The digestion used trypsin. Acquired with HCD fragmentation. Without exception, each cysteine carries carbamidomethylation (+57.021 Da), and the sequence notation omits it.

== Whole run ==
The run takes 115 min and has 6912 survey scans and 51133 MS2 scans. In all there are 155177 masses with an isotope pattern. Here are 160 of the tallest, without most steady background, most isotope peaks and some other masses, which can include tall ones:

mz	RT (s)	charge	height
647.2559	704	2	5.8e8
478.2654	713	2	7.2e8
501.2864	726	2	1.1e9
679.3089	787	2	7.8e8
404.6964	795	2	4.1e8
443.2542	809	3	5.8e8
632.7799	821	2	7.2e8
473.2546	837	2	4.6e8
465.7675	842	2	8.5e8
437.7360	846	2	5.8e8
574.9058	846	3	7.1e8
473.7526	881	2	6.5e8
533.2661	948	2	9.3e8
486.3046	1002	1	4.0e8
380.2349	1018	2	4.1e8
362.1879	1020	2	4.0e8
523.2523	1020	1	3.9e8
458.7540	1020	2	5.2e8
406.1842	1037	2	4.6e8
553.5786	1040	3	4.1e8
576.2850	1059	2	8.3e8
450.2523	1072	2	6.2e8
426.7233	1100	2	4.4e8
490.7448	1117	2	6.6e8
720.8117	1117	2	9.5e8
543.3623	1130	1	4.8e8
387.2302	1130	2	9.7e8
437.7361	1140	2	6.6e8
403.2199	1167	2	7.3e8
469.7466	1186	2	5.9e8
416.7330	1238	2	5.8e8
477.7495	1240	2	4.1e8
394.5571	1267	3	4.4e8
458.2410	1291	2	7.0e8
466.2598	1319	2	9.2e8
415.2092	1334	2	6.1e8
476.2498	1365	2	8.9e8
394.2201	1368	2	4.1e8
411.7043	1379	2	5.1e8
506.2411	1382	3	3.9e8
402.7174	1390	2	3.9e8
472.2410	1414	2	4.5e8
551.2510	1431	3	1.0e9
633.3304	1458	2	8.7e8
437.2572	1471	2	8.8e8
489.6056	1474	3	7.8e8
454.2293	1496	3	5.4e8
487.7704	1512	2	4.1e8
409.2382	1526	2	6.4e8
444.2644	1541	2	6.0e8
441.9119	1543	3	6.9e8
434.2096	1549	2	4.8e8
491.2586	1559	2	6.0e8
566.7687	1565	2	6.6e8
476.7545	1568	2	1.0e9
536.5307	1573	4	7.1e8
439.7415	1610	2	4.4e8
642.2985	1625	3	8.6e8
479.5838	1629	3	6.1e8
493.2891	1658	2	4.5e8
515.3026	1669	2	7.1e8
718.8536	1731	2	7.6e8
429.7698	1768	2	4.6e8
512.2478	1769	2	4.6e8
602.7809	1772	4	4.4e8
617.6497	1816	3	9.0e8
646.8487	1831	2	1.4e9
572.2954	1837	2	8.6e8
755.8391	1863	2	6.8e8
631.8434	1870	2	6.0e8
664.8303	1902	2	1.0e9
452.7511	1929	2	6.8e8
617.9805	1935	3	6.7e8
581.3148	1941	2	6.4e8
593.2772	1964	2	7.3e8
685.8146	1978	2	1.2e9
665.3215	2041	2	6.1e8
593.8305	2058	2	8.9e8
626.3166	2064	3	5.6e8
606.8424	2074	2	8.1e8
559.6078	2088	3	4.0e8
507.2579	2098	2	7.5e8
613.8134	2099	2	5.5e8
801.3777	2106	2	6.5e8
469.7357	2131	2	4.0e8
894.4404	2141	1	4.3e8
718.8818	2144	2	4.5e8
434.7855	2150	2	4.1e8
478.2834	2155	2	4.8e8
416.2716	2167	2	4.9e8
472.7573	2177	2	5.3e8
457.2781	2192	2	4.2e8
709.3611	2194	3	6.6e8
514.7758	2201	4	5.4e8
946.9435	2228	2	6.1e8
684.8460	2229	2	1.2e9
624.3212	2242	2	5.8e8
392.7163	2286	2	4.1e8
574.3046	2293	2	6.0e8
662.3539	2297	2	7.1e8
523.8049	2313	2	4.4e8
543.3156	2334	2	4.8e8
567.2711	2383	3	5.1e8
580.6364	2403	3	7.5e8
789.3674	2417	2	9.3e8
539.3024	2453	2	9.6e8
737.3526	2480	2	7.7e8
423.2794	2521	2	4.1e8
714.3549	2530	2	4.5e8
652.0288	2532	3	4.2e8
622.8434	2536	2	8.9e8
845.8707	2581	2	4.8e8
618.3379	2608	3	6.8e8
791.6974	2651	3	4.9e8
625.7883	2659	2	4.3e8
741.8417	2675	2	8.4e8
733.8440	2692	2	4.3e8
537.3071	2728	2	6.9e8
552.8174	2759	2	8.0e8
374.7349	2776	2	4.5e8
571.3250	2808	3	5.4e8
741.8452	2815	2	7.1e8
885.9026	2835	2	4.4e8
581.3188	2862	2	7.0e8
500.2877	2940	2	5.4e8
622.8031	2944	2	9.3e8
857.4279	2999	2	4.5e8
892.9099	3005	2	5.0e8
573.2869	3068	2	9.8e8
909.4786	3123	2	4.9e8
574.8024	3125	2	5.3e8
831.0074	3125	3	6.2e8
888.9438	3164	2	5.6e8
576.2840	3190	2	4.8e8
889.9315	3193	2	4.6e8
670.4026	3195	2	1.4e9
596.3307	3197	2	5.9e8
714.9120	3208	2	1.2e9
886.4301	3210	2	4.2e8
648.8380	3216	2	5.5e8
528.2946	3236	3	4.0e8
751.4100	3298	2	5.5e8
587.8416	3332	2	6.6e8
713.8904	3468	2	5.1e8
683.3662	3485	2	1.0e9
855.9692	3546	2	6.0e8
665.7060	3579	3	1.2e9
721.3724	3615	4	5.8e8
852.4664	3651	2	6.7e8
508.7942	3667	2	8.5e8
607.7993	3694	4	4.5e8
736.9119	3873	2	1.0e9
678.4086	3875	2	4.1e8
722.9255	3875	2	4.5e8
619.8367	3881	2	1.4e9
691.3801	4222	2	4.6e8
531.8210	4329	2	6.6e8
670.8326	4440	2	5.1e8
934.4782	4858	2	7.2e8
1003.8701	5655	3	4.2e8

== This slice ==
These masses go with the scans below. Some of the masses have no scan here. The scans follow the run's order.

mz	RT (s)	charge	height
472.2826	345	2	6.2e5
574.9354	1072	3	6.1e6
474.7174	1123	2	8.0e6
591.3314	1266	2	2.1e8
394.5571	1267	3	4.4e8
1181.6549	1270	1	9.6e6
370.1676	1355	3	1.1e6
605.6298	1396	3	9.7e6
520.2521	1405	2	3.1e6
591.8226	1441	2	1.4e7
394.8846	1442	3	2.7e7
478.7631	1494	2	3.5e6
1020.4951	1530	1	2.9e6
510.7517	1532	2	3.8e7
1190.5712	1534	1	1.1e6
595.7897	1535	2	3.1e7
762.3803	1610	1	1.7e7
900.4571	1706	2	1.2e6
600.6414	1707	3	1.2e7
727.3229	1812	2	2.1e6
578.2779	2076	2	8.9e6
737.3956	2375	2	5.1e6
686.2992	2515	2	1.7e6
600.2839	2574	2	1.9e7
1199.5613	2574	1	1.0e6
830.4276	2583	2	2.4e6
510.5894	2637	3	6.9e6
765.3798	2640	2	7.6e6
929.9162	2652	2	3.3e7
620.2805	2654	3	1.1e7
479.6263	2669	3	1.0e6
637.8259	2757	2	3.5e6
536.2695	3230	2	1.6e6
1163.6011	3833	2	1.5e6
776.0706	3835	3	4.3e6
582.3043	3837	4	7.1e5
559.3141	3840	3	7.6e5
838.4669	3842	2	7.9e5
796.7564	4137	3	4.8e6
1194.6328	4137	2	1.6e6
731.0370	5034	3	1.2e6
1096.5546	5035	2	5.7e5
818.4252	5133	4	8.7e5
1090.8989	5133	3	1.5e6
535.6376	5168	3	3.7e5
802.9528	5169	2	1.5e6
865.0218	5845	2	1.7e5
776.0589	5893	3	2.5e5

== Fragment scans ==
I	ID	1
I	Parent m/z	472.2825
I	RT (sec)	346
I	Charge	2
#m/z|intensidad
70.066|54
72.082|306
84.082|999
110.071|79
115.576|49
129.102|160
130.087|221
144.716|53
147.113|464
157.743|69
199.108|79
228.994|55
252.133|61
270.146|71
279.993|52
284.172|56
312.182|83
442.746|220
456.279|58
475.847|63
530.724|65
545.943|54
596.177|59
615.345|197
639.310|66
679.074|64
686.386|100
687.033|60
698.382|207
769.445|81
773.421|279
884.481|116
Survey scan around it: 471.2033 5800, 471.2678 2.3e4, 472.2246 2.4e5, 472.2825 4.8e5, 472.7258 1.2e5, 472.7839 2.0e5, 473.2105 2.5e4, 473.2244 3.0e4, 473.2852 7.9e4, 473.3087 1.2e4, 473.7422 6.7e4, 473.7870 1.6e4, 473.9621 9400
Fragment matches: nothing assigned
Sequence: not identified

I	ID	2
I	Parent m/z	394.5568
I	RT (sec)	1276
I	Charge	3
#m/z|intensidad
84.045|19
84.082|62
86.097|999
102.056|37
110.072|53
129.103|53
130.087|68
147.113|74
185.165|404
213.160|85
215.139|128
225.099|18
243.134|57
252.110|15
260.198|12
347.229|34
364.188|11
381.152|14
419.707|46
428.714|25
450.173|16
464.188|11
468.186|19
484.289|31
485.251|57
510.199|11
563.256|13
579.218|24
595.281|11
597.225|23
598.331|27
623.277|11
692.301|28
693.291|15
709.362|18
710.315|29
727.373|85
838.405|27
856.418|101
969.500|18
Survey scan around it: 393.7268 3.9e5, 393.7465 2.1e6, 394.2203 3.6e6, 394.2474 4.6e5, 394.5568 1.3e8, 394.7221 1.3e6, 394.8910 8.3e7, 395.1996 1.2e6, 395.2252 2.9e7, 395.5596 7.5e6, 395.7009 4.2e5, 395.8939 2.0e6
Fragment matches: {"147.11": "y(1)", "260.20": "y(2)", "347.23": "y(3)", "484.29": "y(4)", "598.33": "y(5)", "727.37": "y(6)", "364.19": "y(6)^2", "856.42": "y(7)", "428.71": "y(7)^2", "969.50": "y(8)", "485.25": "y(8)^2", "213.16": "b(2)", "129.10": "y(1)-H2O", "130.09": "y(1)-NH3", "709.36": "y(6)-H2O", "838.41": "y(7)-H2O", "419.71": "y(7)-H2O^2", "185.17": "a(2)", "215.14": "LE-CO internal", "225.10": "HS internal", "243.13": "LE internal", "252.11": "NH internal", "381.15": "ENH internal", "468.19": "ENHS internal", "510.20": "EENH internal", "84.05": "imm(E-H2O)", "84.08": "imm(K-NH3)", "86.10": "imm(L/I)", "102.06": "imm(E)", "110.07": "imm(H)"}
Sequence: LVLEENHSIK (99%)

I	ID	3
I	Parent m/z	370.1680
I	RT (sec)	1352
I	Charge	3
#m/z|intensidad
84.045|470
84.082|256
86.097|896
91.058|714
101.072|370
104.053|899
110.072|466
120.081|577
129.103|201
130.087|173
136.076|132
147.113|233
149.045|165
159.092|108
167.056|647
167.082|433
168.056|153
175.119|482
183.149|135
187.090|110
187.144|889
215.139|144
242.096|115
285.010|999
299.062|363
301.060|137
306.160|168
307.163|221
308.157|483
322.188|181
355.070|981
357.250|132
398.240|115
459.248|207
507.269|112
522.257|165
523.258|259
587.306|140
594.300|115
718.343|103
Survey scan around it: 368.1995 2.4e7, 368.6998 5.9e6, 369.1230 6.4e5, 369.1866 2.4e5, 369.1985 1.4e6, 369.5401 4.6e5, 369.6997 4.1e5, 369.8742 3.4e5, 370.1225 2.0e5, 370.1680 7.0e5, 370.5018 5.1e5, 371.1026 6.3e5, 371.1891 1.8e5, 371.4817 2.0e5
Fragment matches: {"175.12": "y(1)", "322.19": "y(2)", "459.25": "y(3)", "587.31": "y(4)", "718.34": "y(5)", "242.10": "b(2)-H2O", "101.07": "a(1)", "84.05": "imm(Q-NH3)", "104.05": "imm(M)", "110.07": "imm(H)", "120.08": "imm(F)"}
Sequence: QMMMQHFR (99%)

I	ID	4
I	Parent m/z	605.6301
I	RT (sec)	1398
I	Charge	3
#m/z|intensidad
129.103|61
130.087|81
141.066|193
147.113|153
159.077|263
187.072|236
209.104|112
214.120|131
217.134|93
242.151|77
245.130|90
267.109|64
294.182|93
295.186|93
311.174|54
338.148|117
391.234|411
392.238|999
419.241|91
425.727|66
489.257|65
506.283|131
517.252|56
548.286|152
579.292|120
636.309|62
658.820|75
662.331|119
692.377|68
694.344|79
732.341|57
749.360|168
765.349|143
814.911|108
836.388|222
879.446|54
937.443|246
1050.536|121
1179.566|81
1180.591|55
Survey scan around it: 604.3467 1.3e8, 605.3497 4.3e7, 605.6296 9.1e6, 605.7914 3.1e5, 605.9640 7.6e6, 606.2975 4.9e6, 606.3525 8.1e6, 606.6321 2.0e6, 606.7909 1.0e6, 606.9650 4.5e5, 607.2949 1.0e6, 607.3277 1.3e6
Fragment matches: {"147.11": "y(1)", "548.29": "y(4)", "662.33": "y(5)", "749.36": "y(6)", "836.39": "y(7)", "937.44": "y(8)", "1050.54": "y(9)", "1179.57": "y(10)", "658.82": "y(11)^2", "694.34": "y(12)^2", "814.91": "y(14)^2", "187.07": "b(2)", "636.31": "b(6)", "765.35": "b(7)", "129.10": "y(1)-H2O", "130.09": "y(1)-NH3", "732.34": "y(6)-NH3", "517.25": "y(9)-NH3^2", "159.08": "a(2)", "209.10": "AH internal", "242.15": "LQ internal", "267.11": "HE internal", "338.15": "AHE internal"}
Sequence: GELQAHEITSSNCQIK (99%)

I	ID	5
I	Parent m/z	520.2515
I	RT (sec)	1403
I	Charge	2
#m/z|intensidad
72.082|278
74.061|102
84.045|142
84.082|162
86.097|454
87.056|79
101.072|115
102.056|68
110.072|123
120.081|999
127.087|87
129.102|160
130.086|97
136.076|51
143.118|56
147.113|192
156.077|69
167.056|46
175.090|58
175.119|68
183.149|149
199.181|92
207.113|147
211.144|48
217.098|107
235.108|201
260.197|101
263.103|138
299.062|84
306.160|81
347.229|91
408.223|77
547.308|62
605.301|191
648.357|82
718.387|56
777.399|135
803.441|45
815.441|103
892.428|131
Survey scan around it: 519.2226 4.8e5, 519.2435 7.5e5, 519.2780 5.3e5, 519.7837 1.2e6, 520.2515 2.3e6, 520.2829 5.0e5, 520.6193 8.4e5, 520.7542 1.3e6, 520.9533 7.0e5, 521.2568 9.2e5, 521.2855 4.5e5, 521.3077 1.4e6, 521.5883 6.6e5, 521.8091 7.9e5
Fragment matches: {"147.11": "y(1)", "260.20": "y(2)", "347.23": "y(3)", "547.31": "y(5)", "648.36": "y(6)", "777.40": "y(7)", "892.43": "y(8)", "263.10": "b(2)", "129.10": "y(1)-H2O", "130.09": "y(1)-NH3", "235.11": "a(2)", "74.06": "imm(T)", "84.05": "imm(E-H2O)", "84.08": "imm(K-NH3)", "86.10": "imm(L/I)", "102.06": "imm(E)", "120.08": "imm(F)"}
Sequence: FDETAESLK (99%)

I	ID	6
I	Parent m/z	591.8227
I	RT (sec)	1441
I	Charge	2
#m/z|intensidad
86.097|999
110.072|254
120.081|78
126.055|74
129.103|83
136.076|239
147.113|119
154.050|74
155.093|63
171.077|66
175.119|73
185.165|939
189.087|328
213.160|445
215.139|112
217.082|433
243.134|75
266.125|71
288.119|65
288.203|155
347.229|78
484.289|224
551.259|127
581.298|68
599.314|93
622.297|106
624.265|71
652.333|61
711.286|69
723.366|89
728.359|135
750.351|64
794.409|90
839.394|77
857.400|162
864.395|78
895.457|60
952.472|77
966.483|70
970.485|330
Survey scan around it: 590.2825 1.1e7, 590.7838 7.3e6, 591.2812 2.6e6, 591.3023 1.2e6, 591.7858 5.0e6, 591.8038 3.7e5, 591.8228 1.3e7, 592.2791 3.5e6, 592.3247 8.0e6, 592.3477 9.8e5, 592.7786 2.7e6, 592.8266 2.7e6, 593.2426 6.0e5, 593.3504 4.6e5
Relative to scan 2, this peptide measures about 0.98 Da heavier. Shared peaks include scan 2's b(2), y(1), y(3) and y(4). Shifted by that mass: scan 2's y(5) to 599.31, y(6) to 728.36, y(7) to 857.40, y(8) to 970.49.
Fragment matches: {"147.11": "y(1)", "347.23": "y(3)", "484.29": "y(4)", "599.31": "y(5)", "728.36": "y(6)", "857.40": "y(7)", "970.49": "y(8)", "213.16": "b(2)", "129.10": "y(1)-H2O", "839.39": "y(7)-H2O", "952.47": "y(8)-H2O", "185.17": "a(2)", "215.14": "LE-CO internal", "243.13": "LE internal", "86.10": "imm(L/I)", "110.07": "imm(H)"}
Sequence: LVLEEN[Deamidated]HSIK (99%)

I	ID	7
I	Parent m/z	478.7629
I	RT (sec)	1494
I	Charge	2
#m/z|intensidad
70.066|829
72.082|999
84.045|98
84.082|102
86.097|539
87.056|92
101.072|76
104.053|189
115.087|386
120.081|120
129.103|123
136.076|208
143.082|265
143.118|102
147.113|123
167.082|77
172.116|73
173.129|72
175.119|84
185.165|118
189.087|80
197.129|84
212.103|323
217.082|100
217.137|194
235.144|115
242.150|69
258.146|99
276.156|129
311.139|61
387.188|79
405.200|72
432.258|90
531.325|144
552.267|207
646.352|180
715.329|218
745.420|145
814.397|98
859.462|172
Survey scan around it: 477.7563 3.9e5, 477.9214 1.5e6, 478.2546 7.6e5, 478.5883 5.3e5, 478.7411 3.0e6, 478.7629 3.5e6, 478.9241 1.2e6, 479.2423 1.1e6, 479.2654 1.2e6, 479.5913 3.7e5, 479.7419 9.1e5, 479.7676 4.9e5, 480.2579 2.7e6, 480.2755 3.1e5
Fragment matches: {"175.12": "y(1)", "432.26": "y(4)", "531.33": "y(5)", "646.35": "y(6)", "745.42": "y(7)", "859.46": "y(8)", "212.10": "b(2)", "258.15": "SGI internal", "70.07": "imm(P)", "72.08": "imm(V)", "86.10": "imm(L/I)", "87.06": "imm(N)"}
Sequence: PNVDVSGIR (99%)

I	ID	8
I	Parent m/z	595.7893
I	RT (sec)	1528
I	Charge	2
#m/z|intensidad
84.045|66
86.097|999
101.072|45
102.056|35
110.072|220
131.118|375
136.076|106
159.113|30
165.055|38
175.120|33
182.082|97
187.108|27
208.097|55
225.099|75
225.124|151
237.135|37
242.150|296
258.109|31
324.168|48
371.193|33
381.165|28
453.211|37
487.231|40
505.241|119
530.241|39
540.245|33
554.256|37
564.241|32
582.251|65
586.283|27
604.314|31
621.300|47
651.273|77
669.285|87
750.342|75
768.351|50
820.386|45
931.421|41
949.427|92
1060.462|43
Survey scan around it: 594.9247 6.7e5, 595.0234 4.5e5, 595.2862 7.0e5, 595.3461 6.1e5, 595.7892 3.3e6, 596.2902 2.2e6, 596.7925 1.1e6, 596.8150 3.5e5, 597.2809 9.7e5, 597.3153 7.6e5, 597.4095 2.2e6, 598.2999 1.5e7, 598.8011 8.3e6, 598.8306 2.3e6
Fragment matches: {"182.08": "y(1)", "505.24": "y(4)", "604.31": "y(5)", "820.39": "y(7)", "949.43": "y(8)", "242.15": "b(2)", "371.19": "b(3)", "487.23": "y(4)-H2O", "931.42": "y(8)-H2O", "1060.46": "y(9)-NH3", "530.24": "y(9)-H2O^2", "225.12": "b(2)-NH3", "159.11": "SV-CO internal", "187.11": "SV internal", "225.10": "HS internal", "237.14": "VH internal", "258.11": "QE internal", "324.17": "VHS internal", "453.21": "SEVH internal", "84.05": "imm(E-H2O)", "86.10": "imm(L/I)", "101.07": "imm(Q)", "102.06": "imm(E)", "110.07": "imm(H)", "136.08": "imm(Y)"}
Sequence: LQESEVHSVY (99%)

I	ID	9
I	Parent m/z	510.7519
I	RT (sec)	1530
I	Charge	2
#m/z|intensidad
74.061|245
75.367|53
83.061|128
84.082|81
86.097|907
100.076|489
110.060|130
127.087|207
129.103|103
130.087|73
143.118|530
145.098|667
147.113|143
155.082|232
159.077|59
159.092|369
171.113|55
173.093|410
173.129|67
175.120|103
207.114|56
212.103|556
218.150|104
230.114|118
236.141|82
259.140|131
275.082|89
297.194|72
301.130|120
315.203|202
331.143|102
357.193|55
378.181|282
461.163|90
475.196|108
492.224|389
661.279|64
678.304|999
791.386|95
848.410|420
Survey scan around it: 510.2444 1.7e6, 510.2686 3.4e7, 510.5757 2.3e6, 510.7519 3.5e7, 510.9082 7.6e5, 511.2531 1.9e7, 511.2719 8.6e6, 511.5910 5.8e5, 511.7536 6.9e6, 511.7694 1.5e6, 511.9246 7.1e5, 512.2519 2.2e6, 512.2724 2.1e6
Fragment matches: {"147.11": "y(1)", "218.15": "y(2)", "378.18": "y(3)", "492.22": "y(4)", "678.30": "y(5)", "791.39": "y(6)", "848.41": "y(7)", "173.09": "b(2)", "230.11": "b(3)", "129.10": "y(1)-H2O", "130.09": "y(1)-NH3", "475.20": "y(4)-NH3", "661.28": "y(5)-NH3", "331.14": "y(5)-NH3^2", "155.08": "b(2)-H2O", "212.10": "b(3)-H2O", "145.10": "a(2)", "143.12": "GI-CO internal", "159.08": "TG internal", "171.11": "GI internal", "275.08": "NC internal", "301.13": "WN internal", "357.19": "GIW internal", "461.16": "WNC internal", "74.06": "imm(T)", "84.08": "imm(K-NH3)", "86.10": "imm(L/I)", "159.09": "imm(W)"}
Sequence: ATGIWNCAK (99%)

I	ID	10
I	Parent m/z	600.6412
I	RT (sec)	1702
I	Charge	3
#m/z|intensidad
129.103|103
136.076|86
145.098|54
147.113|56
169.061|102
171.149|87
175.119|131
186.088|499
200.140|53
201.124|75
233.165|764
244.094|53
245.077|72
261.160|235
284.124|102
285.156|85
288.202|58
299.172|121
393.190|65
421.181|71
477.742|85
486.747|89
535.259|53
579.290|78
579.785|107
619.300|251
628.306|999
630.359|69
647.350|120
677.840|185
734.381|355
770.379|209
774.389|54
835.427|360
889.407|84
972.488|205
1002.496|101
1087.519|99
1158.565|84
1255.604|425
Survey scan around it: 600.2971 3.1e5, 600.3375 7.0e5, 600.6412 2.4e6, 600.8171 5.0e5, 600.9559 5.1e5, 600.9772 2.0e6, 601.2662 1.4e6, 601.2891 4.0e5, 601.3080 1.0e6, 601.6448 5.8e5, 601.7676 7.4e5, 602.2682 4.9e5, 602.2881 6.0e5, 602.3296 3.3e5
Fragment matches: {"175.12": "y(1)", "288.20": "y(2)", "647.35": "y(6)", "734.38": "y(7)", "835.43": "y(8)", "972.49": "y(9)", "486.75": "y(9)^2", "1087.52": "y(10)", "579.79": "y(11)^2", "1255.60": "y(12)", "628.31": "y(12)^2", "677.84": "y(13)^2", "770.38": "y(15)^2", "261.16": "b(2)", "477.74": "y(9)-H2O^2", "535.26": "y(10)-H2O^2", "619.30": "y(12)-H2O^2", "233.17": "a(2)", "186.09": "GQ internal", "284.12": "PAD internal", "285.16": "GQV internal", "299.17": "LGQ internal", "421.18": "PADH internal"}
Sequence: FLGQVPADHTSGSTNIR (99%)

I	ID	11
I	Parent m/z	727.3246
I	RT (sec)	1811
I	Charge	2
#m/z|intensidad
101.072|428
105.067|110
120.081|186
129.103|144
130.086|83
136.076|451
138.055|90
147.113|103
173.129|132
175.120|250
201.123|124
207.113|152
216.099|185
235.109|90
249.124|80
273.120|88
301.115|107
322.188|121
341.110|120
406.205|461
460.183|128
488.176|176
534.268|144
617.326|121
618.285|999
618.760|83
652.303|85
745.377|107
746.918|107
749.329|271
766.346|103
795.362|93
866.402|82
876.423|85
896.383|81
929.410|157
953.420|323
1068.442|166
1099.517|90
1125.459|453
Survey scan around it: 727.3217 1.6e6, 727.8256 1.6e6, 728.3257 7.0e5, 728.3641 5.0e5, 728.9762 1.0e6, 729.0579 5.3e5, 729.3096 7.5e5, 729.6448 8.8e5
Fragment matches: {"175.12": "y(1)", "406.21": "y(4)", "618.29": "y(6)", "749.33": "y(7)", "896.38": "y(8)", "953.42": "y(9)", "1068.44": "y(10)", "1125.46": "y(11)", "201.12": "b(2)", "618.76": "y(12)-NH3^2", "173.13": "a(2)", "216.10": "SQ internal", "273.12": "SQG internal", "301.12": "QGN[Deamidated] internal", "101.07": "imm(Q)", "120.08": "imm(F)"}
Sequence: ISQGN[Deamidated]GFMPDGSSR (99%)

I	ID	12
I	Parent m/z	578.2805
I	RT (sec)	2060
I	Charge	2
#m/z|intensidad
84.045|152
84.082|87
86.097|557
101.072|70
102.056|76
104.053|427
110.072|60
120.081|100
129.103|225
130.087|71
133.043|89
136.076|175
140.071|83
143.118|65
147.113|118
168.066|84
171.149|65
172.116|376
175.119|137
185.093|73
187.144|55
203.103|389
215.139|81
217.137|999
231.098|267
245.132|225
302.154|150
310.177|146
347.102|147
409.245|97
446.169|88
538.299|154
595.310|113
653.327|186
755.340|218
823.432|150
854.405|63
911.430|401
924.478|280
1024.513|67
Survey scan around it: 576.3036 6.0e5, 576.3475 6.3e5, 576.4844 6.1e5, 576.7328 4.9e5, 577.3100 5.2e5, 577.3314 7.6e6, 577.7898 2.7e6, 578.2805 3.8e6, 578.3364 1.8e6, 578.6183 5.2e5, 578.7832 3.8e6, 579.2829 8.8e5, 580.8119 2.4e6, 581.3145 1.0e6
Fragment matches: {"147.11": "y(1)", "310.18": "y(2)", "409.25": "y(3)", "595.31": "y(5)", "755.34": "y(6)", "854.41": "y(7)", "911.43": "y(8)", "1024.51": "y(9)", "245.13": "b(2)", "302.15": "b(3)", "129.10": "y(1)-H2O", "130.09": "y(1)-NH3", "217.14": "a(2)", "347.10": "CGE internal", "446.17": "VCGE internal", "84.05": "imm(E-H2O)", "84.08": "imm(K-NH3)", "86.10": "imm(L/I)", "102.06": "imm(E)", "104.05": "imm(M)", "133.04": "imm(C(cam))", "136.08": "imm(Y)"}
Sequence: MLGVCGEVYK (99%)

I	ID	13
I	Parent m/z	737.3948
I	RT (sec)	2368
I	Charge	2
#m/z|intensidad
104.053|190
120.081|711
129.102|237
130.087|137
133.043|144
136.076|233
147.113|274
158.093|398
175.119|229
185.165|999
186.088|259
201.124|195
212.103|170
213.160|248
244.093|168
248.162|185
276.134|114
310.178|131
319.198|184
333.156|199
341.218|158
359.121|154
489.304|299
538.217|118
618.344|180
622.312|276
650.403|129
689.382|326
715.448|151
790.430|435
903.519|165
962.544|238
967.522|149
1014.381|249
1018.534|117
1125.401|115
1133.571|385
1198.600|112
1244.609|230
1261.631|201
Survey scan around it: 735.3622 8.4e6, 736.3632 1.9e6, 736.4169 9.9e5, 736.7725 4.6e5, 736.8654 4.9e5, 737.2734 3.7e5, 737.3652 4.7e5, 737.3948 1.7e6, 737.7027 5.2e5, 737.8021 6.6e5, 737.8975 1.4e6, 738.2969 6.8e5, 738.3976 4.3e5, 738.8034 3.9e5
Fragment matches: {"147.11": "y(1)", "248.16": "y(2)", "319.20": "y(3)", "489.30": "y(5)", "618.34": "y(6)", "689.38": "y(7)", "790.43": "y(8)", "903.52": "y(9)", "1018.53": "y(10)", "1133.57": "y(11)", "1261.63": "y(12)", "213.16": "b(2)", "341.22": "b(3)", "129.10": "y(1)-H2O", "130.09": "y(1)-NH3", "1244.61": "y(12)-NH3", "622.31": "y(12)-H2O^2", "185.17": "a(2)", "244.09": "QD internal", "359.12": "QDD internal"}
Sequence: VIQDDLTAEGLATK (99%)

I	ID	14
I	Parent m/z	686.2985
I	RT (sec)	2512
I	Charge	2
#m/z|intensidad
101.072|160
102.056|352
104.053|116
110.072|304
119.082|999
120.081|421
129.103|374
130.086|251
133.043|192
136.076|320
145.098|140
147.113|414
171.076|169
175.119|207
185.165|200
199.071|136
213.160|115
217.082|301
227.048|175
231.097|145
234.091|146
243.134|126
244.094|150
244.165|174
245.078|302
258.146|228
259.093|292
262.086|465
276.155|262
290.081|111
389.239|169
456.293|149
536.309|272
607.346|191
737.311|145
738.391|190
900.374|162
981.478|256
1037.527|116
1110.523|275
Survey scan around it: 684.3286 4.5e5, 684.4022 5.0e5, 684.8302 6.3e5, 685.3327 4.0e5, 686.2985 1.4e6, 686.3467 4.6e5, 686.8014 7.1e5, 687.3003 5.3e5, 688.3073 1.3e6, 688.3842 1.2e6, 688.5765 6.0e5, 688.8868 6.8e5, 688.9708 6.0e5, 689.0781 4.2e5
Fragment matches: {"147.11": "y(1)", "276.16": "y(2)", "389.24": "y(3)", "536.31": "y(4)", "607.35": "y(5)", "738.39": "y(6)", "981.48": "y(8)", "1110.52": "y(9)", "262.09": "b(2)", "129.10": "y(1)-H2O", "130.09": "y(1)-NH3", "258.15": "y(2)-H2O", "234.09": "a(2)", "102.06": "imm(E)", "104.05": "imm(M)", "120.08": "imm(F)", "133.04": "imm(C(cam))"}
Sequence: TCENEMAFLEK (99%)

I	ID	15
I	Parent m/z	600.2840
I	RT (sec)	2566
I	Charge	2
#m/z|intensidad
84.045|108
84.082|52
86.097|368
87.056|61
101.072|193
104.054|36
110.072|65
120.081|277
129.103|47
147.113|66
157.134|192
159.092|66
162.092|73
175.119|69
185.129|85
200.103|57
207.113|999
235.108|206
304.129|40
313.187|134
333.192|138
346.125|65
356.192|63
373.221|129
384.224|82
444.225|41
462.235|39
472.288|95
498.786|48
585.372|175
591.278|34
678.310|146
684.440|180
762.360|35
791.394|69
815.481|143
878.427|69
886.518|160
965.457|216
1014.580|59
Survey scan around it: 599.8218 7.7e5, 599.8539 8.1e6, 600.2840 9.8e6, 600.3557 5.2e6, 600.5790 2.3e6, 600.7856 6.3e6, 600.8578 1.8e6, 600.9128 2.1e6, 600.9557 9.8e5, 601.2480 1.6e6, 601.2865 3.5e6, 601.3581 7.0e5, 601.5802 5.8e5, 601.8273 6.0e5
Fragment matches: {"147.11": "y(1)", "333.19": "y(2)", "462.24": "y(3)", "591.28": "y(4)", "678.31": "y(5)", "791.39": "y(6)", "878.43": "y(7)", "965.46": "y(8)", "235.11": "b(2)", "129.10": "y(1)-H2O", "444.23": "y(3)-H2O", "304.13": "b(3)-H2O", "207.11": "a(2)", "346.13": "SEE internal", "84.05": "imm(E-H2O)", "84.08": "imm(K-NH3)", "86.10": "imm(L/I)", "120.08": "imm(F)", "159.09": "imm(W)"}
Sequence: SFSSISEEWK (99%)

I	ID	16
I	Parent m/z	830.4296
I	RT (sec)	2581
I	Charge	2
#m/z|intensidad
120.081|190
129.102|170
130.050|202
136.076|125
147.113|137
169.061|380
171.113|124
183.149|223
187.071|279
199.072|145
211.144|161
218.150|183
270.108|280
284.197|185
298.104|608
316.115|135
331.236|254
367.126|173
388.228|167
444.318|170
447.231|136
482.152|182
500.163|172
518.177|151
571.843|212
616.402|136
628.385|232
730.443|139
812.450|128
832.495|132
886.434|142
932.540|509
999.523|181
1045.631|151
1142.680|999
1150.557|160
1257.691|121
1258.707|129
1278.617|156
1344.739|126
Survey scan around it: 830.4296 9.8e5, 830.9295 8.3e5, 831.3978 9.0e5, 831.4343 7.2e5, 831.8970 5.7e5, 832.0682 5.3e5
Fragment matches: {"147.11": "y(1)", "218.15": "y(2)", "331.24": "y(3)", "444.32": "y(4)", "616.40": "y(6)", "730.44": "y(7)", "932.54": "y(9)", "1045.63": "y(10)", "1142.68": "y(11)", "571.84": "y(11)^2", "1257.69": "y(12)", "1344.74": "y(13)", "187.07": "b(2)", "316.12": "b(3)", "518.18": "b(5)", "129.10": "y(1)-H2O", "169.06": "b(2)-H2O", "298.10": "b(3)-H2O", "500.16": "b(5)-H2O", "183.15": "PL-CO internal", "211.14": "PL internal"}
Sequence: EGESDPLTTNTAILAK (99%)

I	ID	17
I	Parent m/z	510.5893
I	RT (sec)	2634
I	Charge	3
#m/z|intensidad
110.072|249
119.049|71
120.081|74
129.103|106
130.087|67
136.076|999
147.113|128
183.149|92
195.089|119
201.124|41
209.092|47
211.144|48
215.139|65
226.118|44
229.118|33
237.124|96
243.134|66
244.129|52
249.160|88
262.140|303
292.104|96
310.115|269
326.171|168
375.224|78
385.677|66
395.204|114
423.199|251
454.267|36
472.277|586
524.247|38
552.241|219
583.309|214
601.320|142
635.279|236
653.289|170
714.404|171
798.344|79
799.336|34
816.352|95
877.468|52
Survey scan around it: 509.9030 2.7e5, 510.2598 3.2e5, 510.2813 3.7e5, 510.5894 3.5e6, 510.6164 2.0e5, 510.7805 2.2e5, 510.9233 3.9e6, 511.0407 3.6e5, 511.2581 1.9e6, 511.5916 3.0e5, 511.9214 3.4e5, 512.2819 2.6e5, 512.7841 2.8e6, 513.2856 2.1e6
Fragment matches: {"147.11": "y(1)", "262.14": "y(2)", "375.22": "y(3)", "472.28": "y(4)", "601.32": "y(5)", "714.40": "y(6)", "877.47": "y(7)", "195.09": "b(2)", "310.12": "b(3)", "423.20": "b(4)", "552.24": "b(5)", "653.29": "b(6)", "816.35": "b(7)", "129.10": "y(1)-H2O", "130.09": "y(1)-NH3", "244.13": "y(2)-H2O", "454.27": "y(4)-H2O", "583.31": "y(5)-H2O", "292.10": "b(3)-H2O", "635.28": "b(6)-H2O", "798.34": "b(7)-H2O", "395.20": "a(4)", "524.25": "a(5)", "183.15": "PL-CO internal", "201.12": "DI-CO internal", "211.14": "PL internal", "215.14": "IE-CO internal", "229.12": "DI internal", "243.13": "IE internal", "326.17": "PLD internal", "110.07": "imm(H)", "136.08": "imm(Y)"}
Sequence: HGDIETYIEPLDK (99%)

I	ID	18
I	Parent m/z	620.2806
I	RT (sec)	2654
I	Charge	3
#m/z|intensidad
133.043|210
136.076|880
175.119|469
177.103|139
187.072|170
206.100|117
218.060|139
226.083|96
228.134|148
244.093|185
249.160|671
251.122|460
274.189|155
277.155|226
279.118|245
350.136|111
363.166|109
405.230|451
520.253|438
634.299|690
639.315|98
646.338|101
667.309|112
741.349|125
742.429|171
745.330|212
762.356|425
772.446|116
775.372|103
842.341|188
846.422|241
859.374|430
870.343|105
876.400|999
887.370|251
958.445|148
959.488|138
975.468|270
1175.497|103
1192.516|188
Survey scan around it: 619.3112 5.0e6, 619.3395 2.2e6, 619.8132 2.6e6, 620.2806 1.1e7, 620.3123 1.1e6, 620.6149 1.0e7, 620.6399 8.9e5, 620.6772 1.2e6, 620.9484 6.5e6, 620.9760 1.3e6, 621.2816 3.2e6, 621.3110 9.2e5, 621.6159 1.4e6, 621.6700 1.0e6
Fragment matches: {"175.12": "y(1)", "274.19": "y(2)", "405.23": "y(3)", "520.25": "y(4)", "634.30": "y(5)", "762.36": "y(6)", "876.40": "y(7)", "975.47": "y(8)", "1192.52": "y(10)", "277.16": "b(2)", "667.31": "b(6)", "745.33": "y(6)-NH3", "859.37": "y(7)-NH3", "958.45": "y(8)-NH3", "1175.50": "y(10)-NH3", "249.16": "a(2)", "639.32": "a(6)", "187.07": "GE internal", "218.06": "GC internal", "226.08": "GEG-H2O internal", "244.09": "GEG internal", "350.14": "YGE internal", "133.04": "imm(C(cam))", "136.08": "imm(Y)"}
Sequence: IYGEGFGCVNQNDMVR (99%)

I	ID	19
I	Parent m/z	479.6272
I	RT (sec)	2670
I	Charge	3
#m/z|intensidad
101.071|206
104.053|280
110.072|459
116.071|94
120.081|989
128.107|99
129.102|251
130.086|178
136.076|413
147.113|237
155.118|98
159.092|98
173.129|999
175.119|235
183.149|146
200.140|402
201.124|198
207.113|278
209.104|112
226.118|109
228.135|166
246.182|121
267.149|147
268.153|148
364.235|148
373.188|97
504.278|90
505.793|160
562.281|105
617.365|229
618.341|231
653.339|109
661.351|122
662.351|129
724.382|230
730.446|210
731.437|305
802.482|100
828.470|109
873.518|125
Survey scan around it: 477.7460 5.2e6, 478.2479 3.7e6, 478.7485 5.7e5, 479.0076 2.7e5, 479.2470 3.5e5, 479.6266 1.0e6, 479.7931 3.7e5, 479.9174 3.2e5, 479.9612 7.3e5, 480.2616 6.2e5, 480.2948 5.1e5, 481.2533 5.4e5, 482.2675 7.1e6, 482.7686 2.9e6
Fragment matches: {"147.11": "y(1)", "246.18": "y(2)", "802.48": "y(7)", "873.52": "y(8)", "505.79": "y(9)^2", "201.12": "b(2)", "129.10": "y(1)-H2O", "130.09": "y(1)-NH3", "173.13": "a(2)", "209.10": "HA internal", "226.12": "PQ internal", "364.24": "LLH internal", "373.19": "PQF internal", "101.07": "imm(Q)", "110.07": "imm(H)", "120.08": "imm(F)"}
Sequence: TVLLHAAPQFIVK (99%)

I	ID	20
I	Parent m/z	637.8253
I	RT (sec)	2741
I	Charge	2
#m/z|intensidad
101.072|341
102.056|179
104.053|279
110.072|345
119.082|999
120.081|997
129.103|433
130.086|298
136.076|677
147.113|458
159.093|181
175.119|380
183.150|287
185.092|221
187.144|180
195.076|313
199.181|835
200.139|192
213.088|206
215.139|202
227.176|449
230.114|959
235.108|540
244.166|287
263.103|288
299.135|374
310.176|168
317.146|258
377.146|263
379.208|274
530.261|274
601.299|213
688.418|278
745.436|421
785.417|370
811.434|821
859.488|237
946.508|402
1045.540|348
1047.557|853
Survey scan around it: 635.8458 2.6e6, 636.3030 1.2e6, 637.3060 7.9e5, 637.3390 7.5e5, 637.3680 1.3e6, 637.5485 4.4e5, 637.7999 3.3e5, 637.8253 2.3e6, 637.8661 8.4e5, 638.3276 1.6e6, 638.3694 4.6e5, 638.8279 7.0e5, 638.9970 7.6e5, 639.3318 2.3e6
Fragment matches: {"147.11": "y(1)", "310.18": "y(2)", "530.26": "y(4)", "601.30": "y(5)", "811.43": "y(7)", "1045.54": "y(9)", "230.11": "b(2)", "317.15": "b(3)", "129.10": "y(1)-H2O", "130.09": "y(1)-NH3", "213.09": "b(2)-NH3", "299.14": "b(3)-H2O", "101.07": "imm(Q)", "120.08": "imm(F)", "136.08": "imm(Y)"}
Sequence: TQSFPLAGYYK (99%)

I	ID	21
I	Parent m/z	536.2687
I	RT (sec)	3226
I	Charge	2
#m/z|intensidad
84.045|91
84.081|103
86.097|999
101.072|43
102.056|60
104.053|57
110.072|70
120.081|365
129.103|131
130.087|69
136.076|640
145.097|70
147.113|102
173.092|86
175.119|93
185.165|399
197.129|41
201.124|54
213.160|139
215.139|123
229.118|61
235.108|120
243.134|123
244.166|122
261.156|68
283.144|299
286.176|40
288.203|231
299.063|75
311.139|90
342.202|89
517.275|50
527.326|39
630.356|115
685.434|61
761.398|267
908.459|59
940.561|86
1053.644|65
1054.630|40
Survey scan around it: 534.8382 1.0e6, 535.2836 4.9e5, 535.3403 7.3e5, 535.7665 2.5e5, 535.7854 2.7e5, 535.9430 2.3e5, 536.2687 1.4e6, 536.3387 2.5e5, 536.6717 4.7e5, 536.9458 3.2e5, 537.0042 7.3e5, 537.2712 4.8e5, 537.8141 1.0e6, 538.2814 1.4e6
Fragment matches: {"175.12": "y(1)", "288.20": "y(2)", "517.28": "y(4)", "630.36": "y(5)", "761.40": "y(6)", "908.46": "y(7)", "311.14": "b(2)", "283.14": "a(2)", "201.12": "DL-CO internal", "229.12": "DL internal", "86.10": "imm(L/I)", "104.05": "imm(M)", "120.08": "imm(F)", "136.08": "imm(Y)"}
Sequence: YFMLNDLR (99%)

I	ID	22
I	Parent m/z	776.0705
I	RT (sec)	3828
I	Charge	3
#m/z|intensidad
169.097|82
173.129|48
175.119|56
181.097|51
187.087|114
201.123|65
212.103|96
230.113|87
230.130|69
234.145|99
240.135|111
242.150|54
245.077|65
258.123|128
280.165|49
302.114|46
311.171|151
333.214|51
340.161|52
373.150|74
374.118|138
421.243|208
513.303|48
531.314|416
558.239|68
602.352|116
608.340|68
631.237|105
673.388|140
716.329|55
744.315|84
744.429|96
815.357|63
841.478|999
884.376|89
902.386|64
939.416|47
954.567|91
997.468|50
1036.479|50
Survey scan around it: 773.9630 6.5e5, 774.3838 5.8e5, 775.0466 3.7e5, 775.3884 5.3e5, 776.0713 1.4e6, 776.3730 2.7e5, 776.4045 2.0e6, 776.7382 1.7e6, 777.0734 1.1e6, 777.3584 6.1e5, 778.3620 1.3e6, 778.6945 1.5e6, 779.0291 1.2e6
Fragment matches: {"234.15": "y(2)", "333.21": "y(3)", "531.31": "y(5)", "602.35": "y(6)", "673.39": "y(7)", "744.43": "y(8)", "841.48": "y(9)", "421.24": "y(9)^2", "954.57": "y(10)", "258.12": "b(2)", "373.15": "b(3)", "631.24": "b(5)", "744.32": "b(6)", "815.36": "b(7)", "902.39": "b(8)", "513.30": "y(5)-H2O", "884.38": "b(8)-H2O", "997.47": "b(9)-H2O", "230.13": "a(2)", "716.33": "a(6)", "169.10": "PA internal", "173.13": "SI-CO internal", "201.12": "SI internal", "212.10": "QT-H2O internal", "230.11": "QT internal", "240.14": "PAA internal", "242.15": "IQ internal", "245.08": "DE internal", "302.11": "WD internal", "311.17": "PAAA internal", "374.12": "DEE internal"}
Sequence: AWDEEIASIQTQLPAAAPTVSK (99%)

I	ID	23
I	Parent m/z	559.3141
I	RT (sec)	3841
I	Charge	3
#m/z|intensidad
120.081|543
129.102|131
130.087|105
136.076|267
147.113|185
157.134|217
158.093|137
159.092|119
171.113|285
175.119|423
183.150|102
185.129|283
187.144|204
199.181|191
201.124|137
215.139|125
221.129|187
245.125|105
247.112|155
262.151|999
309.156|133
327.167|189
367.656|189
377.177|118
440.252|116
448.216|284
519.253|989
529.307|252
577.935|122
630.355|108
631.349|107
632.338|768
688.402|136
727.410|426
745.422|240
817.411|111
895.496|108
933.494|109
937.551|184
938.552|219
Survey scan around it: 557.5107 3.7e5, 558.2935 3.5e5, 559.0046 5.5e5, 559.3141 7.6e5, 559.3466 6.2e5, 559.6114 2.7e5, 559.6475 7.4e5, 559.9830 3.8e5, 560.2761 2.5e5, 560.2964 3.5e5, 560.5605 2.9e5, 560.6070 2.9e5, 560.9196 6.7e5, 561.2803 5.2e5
Fragment matches: {"175.12": "y(1)", "262.15": "y(2)", "377.18": "y(3)", "448.22": "y(4)", "519.25": "y(5)", "632.34": "y(6)", "745.42": "y(7)", "933.49": "y(9)", "171.11": "b(2)", "158.09": "y(1)-NH3", "245.13": "y(2)-NH3", "727.41": "y(7)-H2O", "157.13": "IA-CO internal", "185.13": "IA internal", "187.14": "LT-CO internal", "201.12": "SL internal", "215.14": "LT internal"}
Sequence: LGASSLLTSTLIAADSR (99%)

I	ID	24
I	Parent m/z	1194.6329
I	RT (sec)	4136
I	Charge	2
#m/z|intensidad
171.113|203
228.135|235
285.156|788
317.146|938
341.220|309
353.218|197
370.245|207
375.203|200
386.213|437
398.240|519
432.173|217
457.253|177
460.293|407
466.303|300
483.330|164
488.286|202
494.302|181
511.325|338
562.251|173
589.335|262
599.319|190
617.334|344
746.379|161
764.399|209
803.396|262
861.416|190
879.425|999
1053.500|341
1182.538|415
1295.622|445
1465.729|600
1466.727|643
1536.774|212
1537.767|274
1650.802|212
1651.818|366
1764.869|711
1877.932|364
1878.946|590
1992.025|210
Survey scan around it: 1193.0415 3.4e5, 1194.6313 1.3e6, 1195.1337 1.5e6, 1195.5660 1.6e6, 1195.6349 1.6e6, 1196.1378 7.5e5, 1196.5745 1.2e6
Fragment matches: {"386.21": "y(3)", "457.25": "y(4)", "746.38": "y(7)", "803.40": "y(8)", "1053.50": "y(10)", "1182.54": "y(11)", "1295.62": "y(12)", "1465.73": "y(14)", "1536.77": "y(15)", "1650.80": "y(16)", "1764.87": "y(17)", "1877.93": "y(18)", "171.11": "b(2)", "285.16": "b(3)", "398.24": "b(4)", "511.33": "b(5)", "494.30": "b(5)-NH3", "370.25": "a(4)", "483.33": "a(5)", "228.14": "LN internal", "341.22": "LNL internal", "1466.73": "y(14) M+1", "1537.77": "y(15) M+1", "1651.82": "y(16) M+1", "1878.95": "y(18) M+1"}
Sequence: GLNLLINNAGLIESYGTTSAPNR (99%)

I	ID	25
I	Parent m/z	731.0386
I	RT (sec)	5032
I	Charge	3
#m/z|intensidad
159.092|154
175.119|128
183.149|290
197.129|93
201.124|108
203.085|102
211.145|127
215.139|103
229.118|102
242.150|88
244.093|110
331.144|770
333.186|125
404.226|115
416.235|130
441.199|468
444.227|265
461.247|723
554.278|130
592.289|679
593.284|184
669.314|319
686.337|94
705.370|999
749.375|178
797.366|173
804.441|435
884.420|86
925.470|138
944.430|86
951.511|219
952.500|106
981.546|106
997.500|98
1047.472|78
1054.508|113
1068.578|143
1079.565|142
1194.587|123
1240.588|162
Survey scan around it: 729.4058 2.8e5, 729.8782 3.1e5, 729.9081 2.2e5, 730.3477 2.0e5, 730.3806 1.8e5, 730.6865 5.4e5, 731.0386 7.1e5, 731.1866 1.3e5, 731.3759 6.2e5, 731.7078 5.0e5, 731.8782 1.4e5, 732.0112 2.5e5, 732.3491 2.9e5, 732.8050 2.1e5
Fragment matches: {"175.12": "y(1)", "333.19": "y(3)", "404.23": "y(4)", "461.25": "y(5)", "592.29": "y(6)", "705.37": "y(7)", "804.44": "y(8)", "951.51": "y(9)", "1079.57": "y(10)", "1194.59": "y(11)", "203.09": "b(2)", "331.14": "b(3)", "444.23": "b(4)", "884.42": "b(8)", "997.50": "b(9)", "1240.59": "b(11)", "416.24": "a(4)", "183.15": "IP-CO internal", "201.12": "ID-CO internal", "211.15": "IP internal", "229.12": "ID internal", "242.15": "QI internal", "244.09": "DQ internal", "441.20": "PIDD internal", "669.31": "PIDDID internal"}
Sequence: MAQIPIDDIDQFVLMGAGTR (99%)
Apparently also in the isolation window: GHACPILYAAWEEAGLLSHEQVLSLR [z=4] - b(7) 749.38, y(8) 981.55, b(10) 1054.51, y(9) 1068.58

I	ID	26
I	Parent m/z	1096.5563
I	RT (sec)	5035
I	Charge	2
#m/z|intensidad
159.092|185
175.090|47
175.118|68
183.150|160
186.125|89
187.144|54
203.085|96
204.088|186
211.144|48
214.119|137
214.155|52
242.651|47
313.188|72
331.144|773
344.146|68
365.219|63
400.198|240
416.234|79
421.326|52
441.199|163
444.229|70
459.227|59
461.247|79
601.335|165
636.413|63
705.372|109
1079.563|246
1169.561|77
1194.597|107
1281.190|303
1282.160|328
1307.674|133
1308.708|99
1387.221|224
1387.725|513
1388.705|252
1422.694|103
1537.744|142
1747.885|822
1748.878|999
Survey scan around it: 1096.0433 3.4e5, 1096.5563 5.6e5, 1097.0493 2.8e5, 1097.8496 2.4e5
Fragment matches: {"175.12": "y(1)", "461.25": "y(5)", "705.37": "y(7)", "1079.56": "y(10)", "1194.60": "y(11)", "1307.67": "y(12)", "1422.69": "y(13)", "1537.74": "y(14)", "1747.89": "y(16)", "203.09": "b(2)", "331.14": "b(3)", "444.23": "b(4)", "175.09": "a(2)", "416.23": "a(4)", "313.19": "AQI internal", "344.15": "IDD internal", "441.20": "PIDD internal", "1748.88": "y(16) M+1"}
Sequence: MAQIPIDDIDQFVLMGAGTR with an M+1 precursor (99%)

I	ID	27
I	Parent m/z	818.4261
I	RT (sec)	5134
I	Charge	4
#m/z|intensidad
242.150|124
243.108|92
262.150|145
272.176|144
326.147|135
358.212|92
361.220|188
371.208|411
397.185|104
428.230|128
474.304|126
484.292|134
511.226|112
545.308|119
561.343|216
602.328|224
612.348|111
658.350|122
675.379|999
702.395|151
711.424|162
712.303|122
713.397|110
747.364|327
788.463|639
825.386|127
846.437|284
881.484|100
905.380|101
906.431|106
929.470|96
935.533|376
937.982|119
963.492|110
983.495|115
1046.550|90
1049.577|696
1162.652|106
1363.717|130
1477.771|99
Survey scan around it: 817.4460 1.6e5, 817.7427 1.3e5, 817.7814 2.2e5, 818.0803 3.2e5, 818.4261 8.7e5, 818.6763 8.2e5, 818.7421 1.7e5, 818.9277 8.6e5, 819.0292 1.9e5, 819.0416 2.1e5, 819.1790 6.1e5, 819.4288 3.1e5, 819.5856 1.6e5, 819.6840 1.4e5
Fragment matches: {"262.15": "y(2)", "361.22": "y(3)", "474.30": "y(4)", "561.34": "y(5)", "675.38": "y(6)", "788.46": "y(7)", "935.53": "y(8)", "1049.58": "y(9)", "1162.65": "y(10)", "1363.72": "y(12)", "1477.77": "y(13)", "371.21": "b(3)", "484.29": "b(4)", "612.35": "b(5)", "711.42": "b(6)", "658.35": "y(6)-NH3", "881.48": "b(8)-H2O", "242.15": "IQ internal", "326.15": "PNN internal", "397.19": "PNNA internal", "428.23": "WIQ internal", "511.23": "PNNAN internal"}
Sequence: AIWIQVTSPTNWPNNANSNINFINSIVSR (99%)

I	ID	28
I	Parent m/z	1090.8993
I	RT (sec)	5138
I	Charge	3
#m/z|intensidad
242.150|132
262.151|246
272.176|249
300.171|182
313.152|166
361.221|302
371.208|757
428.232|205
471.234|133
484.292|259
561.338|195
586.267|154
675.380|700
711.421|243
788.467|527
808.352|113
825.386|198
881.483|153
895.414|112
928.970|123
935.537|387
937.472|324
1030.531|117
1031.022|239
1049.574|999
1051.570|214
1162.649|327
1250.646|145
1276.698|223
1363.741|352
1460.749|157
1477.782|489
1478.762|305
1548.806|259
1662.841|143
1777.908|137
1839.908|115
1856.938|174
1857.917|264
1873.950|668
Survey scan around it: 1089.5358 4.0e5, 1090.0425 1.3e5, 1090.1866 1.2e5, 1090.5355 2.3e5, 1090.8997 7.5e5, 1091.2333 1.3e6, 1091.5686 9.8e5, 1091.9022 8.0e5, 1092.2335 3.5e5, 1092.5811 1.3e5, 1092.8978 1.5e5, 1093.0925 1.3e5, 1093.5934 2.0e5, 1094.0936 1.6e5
Same neutral mass as scan 27, at another charge and at about the same time. The peaks in common include that scan's y(5), y(6), y(7), y(8), y(9), y(10), y(12) and y(13).
Fragment matches: {"262.15": "y(2)", "361.22": "y(3)", "561.34": "y(5)", "675.38": "y(6)", "788.47": "y(7)", "935.54": "y(8)", "1049.57": "y(9)", "1162.65": "y(10)", "1276.70": "y(11)", "1363.74": "y(12)", "1477.78": "y(13)", "1548.81": "y(14)", "1662.84": "y(15)", "1873.95": "y(17)", "937.47": "y(17)^2", "1030.53": "y(18)^2", "371.21": "b(3)", "484.29": "b(4)", "711.42": "b(6)", "1460.75": "y(13)-NH3", "1856.94": "y(17)-NH3", "928.97": "y(17)-NH3^2", "881.48": "b(8)-H2O", "242.15": "IQ internal", "272.18": "IW-CO internal", "300.17": "IW internal", "313.15": "PTN internal", "428.23": "WIQ internal"}
Sequence: AIWIQVTSPTNWPNNANSNINFINSIVSR (99%)

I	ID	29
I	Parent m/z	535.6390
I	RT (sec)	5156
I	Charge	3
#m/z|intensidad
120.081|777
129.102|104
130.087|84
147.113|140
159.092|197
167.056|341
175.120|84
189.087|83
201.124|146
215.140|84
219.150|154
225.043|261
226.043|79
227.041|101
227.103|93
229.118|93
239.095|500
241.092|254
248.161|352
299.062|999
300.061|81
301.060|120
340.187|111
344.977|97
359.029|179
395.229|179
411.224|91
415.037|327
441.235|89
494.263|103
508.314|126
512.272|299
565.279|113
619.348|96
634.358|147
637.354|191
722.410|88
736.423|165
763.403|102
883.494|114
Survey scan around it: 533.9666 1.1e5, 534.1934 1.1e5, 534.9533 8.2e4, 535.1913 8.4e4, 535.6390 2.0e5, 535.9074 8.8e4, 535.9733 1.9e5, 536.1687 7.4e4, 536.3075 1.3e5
Fragment matches: {"147.11": "y(1)", "248.16": "y(2)", "395.23": "y(3)", "508.31": "y(4)", "637.35": "y(5)", "736.42": "y(6)", "883.49": "y(7)", "441.24": "b(4)", "512.27": "b(5)", "722.41": "b(7)", "129.10": "y(1)-H2O", "130.09": "y(1)-NH3", "619.35": "y(5)-H2O", "494.26": "b(5)-H2O", "340.19": "PEI internal", "411.22": "PEIA internal", "120.08": "imm(F)"}
Sequence: TPEIAPIFVEIFTK (99%)

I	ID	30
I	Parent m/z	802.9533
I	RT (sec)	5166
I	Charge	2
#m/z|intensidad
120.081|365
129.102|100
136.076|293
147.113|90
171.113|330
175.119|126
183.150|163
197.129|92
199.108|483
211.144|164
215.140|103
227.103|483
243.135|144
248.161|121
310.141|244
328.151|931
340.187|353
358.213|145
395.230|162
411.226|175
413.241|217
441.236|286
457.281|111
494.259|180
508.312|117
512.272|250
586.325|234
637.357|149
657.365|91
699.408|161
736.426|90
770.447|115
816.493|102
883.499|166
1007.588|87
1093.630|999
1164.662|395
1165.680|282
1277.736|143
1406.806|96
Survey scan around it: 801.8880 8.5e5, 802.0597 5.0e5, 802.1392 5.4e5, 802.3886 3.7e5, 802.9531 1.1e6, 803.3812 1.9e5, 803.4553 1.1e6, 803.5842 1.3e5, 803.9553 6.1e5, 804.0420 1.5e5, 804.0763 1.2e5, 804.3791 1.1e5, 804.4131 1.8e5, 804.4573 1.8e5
Same neutral mass as scan 29, at another charge and at about the same time. Recurring here: that scan's b(5), y(1), y(2), y(3), y(4), y(5), y(6) and y(7).
Fragment matches: {"147.11": "y(1)", "248.16": "y(2)", "395.23": "y(3)", "508.31": "y(4)", "637.36": "y(5)", "736.43": "y(6)", "883.50": "y(7)", "1093.63": "y(9)", "1164.66": "y(10)", "1277.74": "y(11)", "1406.81": "y(12)", "199.11": "b(2)", "328.15": "b(3)", "441.24": "b(4)", "512.27": "b(5)", "129.10": "y(1)-H2O", "310.14": "b(3)-H2O", "494.26": "b(5)-H2O", "171.11": "a(2)", "413.24": "a(4)", "183.15": "PI-CO internal", "211.14": "PI internal", "215.14": "EI-CO internal", "227.10": "PE internal", "243.14": "EI internal", "340.19": "PEI internal", "358.21": "PIF internal", "411.23": "PEIA internal", "457.28": "PIFV internal", "586.33": "PIFVE internal", "699.41": "PIFVEI internal", "120.08": "imm(F)"}
Sequence: TPEIAPIFVEIFTK (99%)

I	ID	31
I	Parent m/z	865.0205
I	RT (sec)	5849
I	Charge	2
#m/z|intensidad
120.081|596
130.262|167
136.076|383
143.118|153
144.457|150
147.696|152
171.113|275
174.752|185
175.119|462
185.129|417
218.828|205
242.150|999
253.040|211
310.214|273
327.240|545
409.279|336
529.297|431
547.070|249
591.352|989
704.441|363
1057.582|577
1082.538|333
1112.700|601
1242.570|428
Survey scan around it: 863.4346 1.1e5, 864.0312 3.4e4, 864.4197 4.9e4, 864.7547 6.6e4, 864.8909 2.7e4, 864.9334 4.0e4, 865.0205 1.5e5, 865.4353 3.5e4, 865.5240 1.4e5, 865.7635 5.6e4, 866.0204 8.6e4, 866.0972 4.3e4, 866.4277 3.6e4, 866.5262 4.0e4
Fragment matches: {"591.35": "y(5)", "704.44": "y(6)", "185.13": "b(2)", "242.15": "b(3)", "143.12": "GL-CO internal", "171.11": "GL internal", "310.21": "PLV internal", "409.28": "PLVV internal", "120.08": "imm(F)"}
Sequence: LAGLFDPLVVLPFISK (90%)

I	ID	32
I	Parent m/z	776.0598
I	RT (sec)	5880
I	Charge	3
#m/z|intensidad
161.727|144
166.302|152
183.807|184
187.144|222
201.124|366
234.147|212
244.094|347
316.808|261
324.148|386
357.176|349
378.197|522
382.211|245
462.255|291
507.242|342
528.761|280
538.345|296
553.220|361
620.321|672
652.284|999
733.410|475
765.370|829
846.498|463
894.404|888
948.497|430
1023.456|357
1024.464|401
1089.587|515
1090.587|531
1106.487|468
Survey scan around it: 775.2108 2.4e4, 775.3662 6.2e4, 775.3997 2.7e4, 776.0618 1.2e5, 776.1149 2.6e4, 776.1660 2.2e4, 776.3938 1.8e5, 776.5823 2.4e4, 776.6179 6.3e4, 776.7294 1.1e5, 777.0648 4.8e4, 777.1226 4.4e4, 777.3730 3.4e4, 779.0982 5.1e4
Fragment matches: {"234.15": "y(2)", "378.20": "y(4)", "507.24": "y(5)", "620.32": "y(6)", "733.41": "y(7)", "846.50": "y(8)", "1089.59": "y(10)", "324.15": "b(2)", "553.22": "b(4)", "652.28": "b(5)", "765.37": "b(6)", "894.40": "b(7)", "1023.46": "b(8)", "1106.49": "b(9)-H2O", "244.09": "DQ internal", "357.18": "IDQ internal", "1024.46": "b(8) M+1", "1090.59": "y(10) M+1"}
Sequence: HWNDVIEETIDQLLLESGSK (99%)

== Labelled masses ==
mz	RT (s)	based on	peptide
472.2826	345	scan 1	unlabelled
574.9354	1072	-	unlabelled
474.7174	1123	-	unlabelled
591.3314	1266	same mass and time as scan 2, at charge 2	LVLEENHSIK
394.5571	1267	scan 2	LVLEENHSIK
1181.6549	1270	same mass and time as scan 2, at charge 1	LVLEENHSIK
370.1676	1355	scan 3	QMMMQHFR
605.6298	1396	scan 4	GELQAHEITSSNCQIK
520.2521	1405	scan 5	FDETAESLK
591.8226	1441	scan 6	LVLEEN[Deamidated]HSIK
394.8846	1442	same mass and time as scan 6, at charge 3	LVLEEN[Deamidated]HSIK
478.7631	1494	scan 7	PNVDVSGIR
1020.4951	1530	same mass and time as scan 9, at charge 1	ATGIWNCAK
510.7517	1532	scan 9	ATGIWNCAK
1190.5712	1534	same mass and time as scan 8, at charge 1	LQESEVHSVY
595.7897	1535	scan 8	LQESEVHSVY
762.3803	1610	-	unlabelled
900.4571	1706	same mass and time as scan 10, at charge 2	FLGQVPADHTSGSTNIR
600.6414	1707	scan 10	FLGQVPADHTSGSTNIR
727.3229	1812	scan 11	ISQGN[Deamidated]GFMPDGSSR
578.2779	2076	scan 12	MLGVCGEVYK
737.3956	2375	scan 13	VIQDDLTAEGLATK
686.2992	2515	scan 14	TCENEMAFLEK
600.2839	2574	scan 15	SFSSISEEWK
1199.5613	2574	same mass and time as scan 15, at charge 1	SFSSISEEWK
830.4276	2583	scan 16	EGESDPLTTNTAILAK
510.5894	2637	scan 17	HGDIETYIEPLDK
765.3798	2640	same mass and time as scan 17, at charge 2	HGDIETYIEPLDK
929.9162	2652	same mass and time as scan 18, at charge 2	IYGEGFGCVNQNDMVR
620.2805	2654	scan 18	IYGEGFGCVNQNDMVR
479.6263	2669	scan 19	TVLLHAAPQFIVK
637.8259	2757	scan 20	TQSFPLAGYYK
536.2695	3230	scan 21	YFMLNDLR
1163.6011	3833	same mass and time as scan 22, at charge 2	AWDEEIASIQTQLPAAAPTVSK
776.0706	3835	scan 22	AWDEEIASIQTQLPAAAPTVSK
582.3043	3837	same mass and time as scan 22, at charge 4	AWDEEIASIQTQLPAAAPTVSK
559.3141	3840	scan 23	LGASSLLTSTLIAADSR
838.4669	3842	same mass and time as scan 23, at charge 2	LGASSLLTSTLIAADSR
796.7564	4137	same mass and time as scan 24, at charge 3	GLNLLINNAGLIESYGTTSAPNR
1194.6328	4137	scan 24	GLNLLINNAGLIESYGTTSAPNR
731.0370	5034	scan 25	MAQIPIDDIDQFVLMGAGTR
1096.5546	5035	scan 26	MAQIPIDDIDQFVLMGAGTR with an M+1 precursor
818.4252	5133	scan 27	AIWIQVTSPTNWPNNANSNINFINSIVSR
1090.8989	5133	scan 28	AIWIQVTSPTNWPNNANSNINFINSIVSR
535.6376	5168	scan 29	TPEIAPIFVEIFTK
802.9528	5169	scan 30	TPEIAPIFVEIFTK
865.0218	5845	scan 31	LAGLFDPLVVLPFISK
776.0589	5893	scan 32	HWNDVIEETIDQLLLESGSK